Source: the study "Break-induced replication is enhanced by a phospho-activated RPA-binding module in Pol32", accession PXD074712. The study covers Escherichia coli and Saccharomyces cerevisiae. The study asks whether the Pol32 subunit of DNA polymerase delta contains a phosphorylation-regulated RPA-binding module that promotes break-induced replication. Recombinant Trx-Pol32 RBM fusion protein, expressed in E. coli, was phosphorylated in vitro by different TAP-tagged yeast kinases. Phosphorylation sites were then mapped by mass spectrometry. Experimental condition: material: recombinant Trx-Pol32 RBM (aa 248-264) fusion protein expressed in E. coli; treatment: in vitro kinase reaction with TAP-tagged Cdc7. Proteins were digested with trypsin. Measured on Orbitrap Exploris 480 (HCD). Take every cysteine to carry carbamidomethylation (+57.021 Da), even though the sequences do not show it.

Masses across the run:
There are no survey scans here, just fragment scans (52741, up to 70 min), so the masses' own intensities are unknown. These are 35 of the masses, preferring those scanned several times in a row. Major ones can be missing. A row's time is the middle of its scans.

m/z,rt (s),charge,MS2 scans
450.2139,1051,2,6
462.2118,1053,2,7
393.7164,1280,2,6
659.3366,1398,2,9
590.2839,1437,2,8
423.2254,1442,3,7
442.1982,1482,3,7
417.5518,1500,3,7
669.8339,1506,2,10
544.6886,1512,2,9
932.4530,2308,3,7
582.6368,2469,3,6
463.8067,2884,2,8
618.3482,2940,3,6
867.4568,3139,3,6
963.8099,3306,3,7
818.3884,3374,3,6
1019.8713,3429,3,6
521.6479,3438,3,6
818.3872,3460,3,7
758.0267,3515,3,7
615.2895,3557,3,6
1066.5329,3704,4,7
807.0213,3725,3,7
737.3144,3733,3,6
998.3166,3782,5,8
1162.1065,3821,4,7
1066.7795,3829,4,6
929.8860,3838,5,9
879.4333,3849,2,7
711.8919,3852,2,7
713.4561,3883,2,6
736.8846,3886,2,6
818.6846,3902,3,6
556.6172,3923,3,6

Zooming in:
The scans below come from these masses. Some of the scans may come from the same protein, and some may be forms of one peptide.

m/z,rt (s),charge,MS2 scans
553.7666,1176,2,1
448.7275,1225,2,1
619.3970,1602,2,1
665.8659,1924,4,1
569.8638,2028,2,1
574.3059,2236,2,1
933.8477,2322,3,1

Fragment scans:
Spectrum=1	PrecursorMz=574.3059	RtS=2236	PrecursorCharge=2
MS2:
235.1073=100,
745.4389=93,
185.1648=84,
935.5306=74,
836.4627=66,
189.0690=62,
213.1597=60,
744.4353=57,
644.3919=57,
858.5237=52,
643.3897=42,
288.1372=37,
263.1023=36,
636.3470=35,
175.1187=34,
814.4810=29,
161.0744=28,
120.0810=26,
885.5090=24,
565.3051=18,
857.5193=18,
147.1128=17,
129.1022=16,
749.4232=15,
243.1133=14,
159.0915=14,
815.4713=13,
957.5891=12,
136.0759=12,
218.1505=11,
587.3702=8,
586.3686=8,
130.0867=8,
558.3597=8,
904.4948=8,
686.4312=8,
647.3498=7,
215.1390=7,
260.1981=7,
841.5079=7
ID: DFAGAQNLLAK (confidence 90%)
Peak labels:
ion	m/z
imm. F	120.08
y1-H2O	129.10
y1-NH3	130.09
y1	147.11
y2	218.15
a2	235.11
b2	263.10
y5	558.36
prec-H2O++	565.31
y6	686.43
y8	814.48
y9	885.51
Another precursor seems to contribute: GMVLTGGGALLR (2+), giving y1 175.12, b2 189.07, b3 288.14, y6 586.37, y7 643.39, y8 744.44, y9 857.52

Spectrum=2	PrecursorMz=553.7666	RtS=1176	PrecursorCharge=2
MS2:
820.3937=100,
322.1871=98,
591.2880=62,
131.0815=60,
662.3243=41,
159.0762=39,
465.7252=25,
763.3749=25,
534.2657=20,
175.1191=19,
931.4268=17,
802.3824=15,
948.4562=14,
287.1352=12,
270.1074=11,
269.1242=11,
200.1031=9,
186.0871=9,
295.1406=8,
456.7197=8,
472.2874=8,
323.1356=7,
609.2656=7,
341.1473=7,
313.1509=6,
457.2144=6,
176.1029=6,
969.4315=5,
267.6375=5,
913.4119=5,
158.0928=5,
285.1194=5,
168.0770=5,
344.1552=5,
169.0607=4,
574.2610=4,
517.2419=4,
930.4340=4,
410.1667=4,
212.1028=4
ID: SAQGTAGPDFR (confidence 99%)
Peak labels:
ion	m/z
a2	131.08
y1-NH3	158.09
b2	159.08
y1	175.12
int. QG	186.09
int. AQ	200.10
b3-H2O	269.12
b3-NH3	270.11
b3	287.14
y2	322.19
int. AGPD	341.15
b4	344.16
y9-H2O++	465.73
y4-NH3	517.24
y4	534.27
y5-NH3	574.26
y5	591.29
y6	662.32
y7	763.37
y8-H2O	802.38
y8	820.39
y9-H2O	930.43
y9-NH3	931.43
y9	948.46

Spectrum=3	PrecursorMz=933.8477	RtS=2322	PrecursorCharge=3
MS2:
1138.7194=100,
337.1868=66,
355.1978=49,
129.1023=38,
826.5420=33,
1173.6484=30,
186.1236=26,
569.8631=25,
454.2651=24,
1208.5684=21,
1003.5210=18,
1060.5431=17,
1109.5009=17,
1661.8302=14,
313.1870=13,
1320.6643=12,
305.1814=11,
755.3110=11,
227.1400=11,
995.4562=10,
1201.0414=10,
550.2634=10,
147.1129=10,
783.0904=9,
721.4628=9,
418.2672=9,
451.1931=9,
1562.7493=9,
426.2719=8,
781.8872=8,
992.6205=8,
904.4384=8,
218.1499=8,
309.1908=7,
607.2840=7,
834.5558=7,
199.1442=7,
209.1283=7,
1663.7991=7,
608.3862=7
ID: (+26.02)-ISQVPTHDVGPYQNVPSKPVVILSAK (confidence 85%)
Peak labels:
ion	m/z
y1-H2O	129.10
y1	147.11
a2	199.14
b2-H2O	209.13
y2	218.15
b2	227.14
y3	305.18
int. PSK	313.19
b3-H2O	337.19
b3	355.20
y4	418.27
a4	426.27
int. PTHD	451.19
b4	454.27
int. PTHDV	550.26
y11++	569.86
int. PTHDVG	607.28
b14++	781.89
y8	826.54
b9	1003.52
b10	1060.54
y11	1138.72
y22++	1173.65
b12	1320.66
b14	1562.75
b15	1661.83

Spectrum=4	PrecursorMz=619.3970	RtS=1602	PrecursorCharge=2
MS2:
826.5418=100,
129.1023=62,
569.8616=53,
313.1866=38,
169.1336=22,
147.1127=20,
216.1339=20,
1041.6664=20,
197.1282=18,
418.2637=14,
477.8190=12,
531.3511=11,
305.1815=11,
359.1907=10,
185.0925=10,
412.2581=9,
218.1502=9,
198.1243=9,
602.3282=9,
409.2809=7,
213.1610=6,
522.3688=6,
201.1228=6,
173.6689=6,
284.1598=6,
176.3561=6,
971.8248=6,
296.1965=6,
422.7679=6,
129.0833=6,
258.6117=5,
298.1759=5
Compared with scan 3, this peptide measures about 1561.74 Da lighter. Recurring here: that scan's y1, y2, y3, y4, y8 and y11++.
ID: VPSKPVVILSAK (confidence 99%)
Peak labels:
ion	m/z
y1-H2O	129.10
y1	147.11
a2	169.13
int. PS	185.09
b2	197.13
int. SK-H2O	198.12
y2-NH3	201.12
int. VI	213.16
int. SK	216.13
y2	218.15
b3	284.16
int. PVV	296.20
y3	305.18
int. PSK	313.19
int. PVVI	409.28
b4	412.26
y4	418.26
y9++	477.82
y5	531.35
y11++	569.86
y8	826.54
y10	1041.67

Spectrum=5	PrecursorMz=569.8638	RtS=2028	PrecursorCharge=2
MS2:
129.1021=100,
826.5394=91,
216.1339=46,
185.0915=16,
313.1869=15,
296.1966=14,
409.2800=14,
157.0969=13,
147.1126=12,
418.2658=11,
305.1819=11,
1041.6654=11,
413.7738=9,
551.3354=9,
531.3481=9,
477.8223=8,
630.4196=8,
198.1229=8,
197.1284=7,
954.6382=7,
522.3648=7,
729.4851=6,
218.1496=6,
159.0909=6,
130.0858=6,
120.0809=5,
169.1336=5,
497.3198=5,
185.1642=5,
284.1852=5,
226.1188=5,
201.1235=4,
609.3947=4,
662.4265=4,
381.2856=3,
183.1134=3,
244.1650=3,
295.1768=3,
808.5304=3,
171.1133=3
Against scan 4, this peptide measures about 99.07 Da lighter. The peaks in common include that scan's y1, y2, y3, y4, y5, y8, y9++ and y10. Moved by the same mass: scan 4's b3 to 185.09 (b2 here), b4 to 313.19 (b3 here).
ID: PSKPVVILSAK (confidence 99%)
Peak labels:
ion	m/z
y1-H2O	129.10
y1-NH3	130.09
y1	147.11
a2	157.10
int. PV-CO	169.13
b2	185.09
int. PV	197.13
int. SK-H2O	198.12
y2-NH3	201.12
int. SK	216.13
y2	218.15
b3-H2O	295.18
int. PVV	296.20
y3	305.18
b3	313.19
int. PVVI	409.28
y8++	413.77
y4	418.27
y9++	477.82
int. PVVIL	522.36
y5	531.35
int. PVVILS	609.39
y6	630.42
y7	729.49
y8-H2O	808.53
y8	826.54
y9	954.64
y10	1041.67

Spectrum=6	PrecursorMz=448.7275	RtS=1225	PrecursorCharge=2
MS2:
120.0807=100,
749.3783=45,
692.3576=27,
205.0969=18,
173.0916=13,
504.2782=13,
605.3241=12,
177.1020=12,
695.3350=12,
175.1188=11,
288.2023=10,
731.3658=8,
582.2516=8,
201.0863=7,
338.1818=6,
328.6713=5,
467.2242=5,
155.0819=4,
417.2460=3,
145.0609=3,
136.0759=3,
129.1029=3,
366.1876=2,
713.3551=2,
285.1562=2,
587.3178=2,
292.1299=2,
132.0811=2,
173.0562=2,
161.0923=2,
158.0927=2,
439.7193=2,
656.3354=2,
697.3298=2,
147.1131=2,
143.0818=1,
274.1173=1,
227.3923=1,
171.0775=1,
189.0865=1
ID: FGSTSELR (confidence 99%)
Peak labels:
ion	m/z
imm. F	120.08
int. GS	145.06
y1-NH3	158.09
int. ST-CO	161.09
int. ST-H2O	171.08
y1	175.12
a2	177.10
int. ST	189.09
b2	205.10
b3-H2O	274.12
y2	288.20
b3	292.13
y7-H2O++	366.19
y3	417.25
prec-H2O++	439.72
y4	504.28
y5-H2O	587.32
y5	605.32
y6	692.36
y7-H2O	731.37
y7	749.38

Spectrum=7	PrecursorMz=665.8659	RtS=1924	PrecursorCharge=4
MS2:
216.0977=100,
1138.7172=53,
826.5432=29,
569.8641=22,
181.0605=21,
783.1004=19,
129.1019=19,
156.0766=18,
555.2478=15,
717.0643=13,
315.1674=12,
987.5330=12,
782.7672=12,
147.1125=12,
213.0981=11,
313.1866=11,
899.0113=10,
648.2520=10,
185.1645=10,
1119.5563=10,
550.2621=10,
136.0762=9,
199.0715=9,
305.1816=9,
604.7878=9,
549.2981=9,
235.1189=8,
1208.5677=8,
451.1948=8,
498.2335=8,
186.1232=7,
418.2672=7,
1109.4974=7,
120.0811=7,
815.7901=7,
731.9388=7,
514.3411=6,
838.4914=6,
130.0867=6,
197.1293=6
Against scan 4, this peptide measures about 1422.66 Da heavier. Shared peaks include scan 4's y1, y3, y4, y8 and y11++.
ID: SQVPTHDVGPYQNVPSKPVVILSAK (confidence 90%)
Peak labels:
ion	m/z
y1-H2O	129.10
y1-NH3	130.09
imm. Y	136.08
y1	147.11
int. VP	197.13
b2-NH3	199.07
b2	216.10
y3	305.18
int. PSK	313.19
b3	315.17
y4	418.27
int. PTHD	451.19
int. PTHDV	550.26
y11++	569.86
y14-NH3++	731.94
y22+++	782.77
y22+++ isotope	783.10
y23+++	815.79
y8	826.54
y17++	899.01
y11	1138.72

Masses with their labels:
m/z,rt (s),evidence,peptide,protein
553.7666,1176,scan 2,SAQGTAGPDFR,lpoA
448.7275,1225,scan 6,FGSTSELR,lpoA
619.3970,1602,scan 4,VPSKPVVILSAK,ppiA
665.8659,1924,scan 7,SQVPTHDVGPYQNVPSKPVVILSAK,ppiA
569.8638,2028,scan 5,PSKPVVILSAK,ppiA
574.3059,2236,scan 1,DFAGAQNLLAK,lpoA
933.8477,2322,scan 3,(+26.02)-ISQVPTHDVGPYQNVPSKPVVILSAK,ppiA

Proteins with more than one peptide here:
- Scans 1, 2 and 6: 3 peptides of Penicillin-binding protein activator LpoA (lpoA, P45464). These scans cover residues 114-124, 479-486 and 572-582 of its 678 residues.
- Scans 3, 4, 5 and 7: 4 peptides of Peptidyl-prolyl cis-trans isomerase A (ppiA, P0AFL5). These scans cover residues 162-187 of its 190 residues.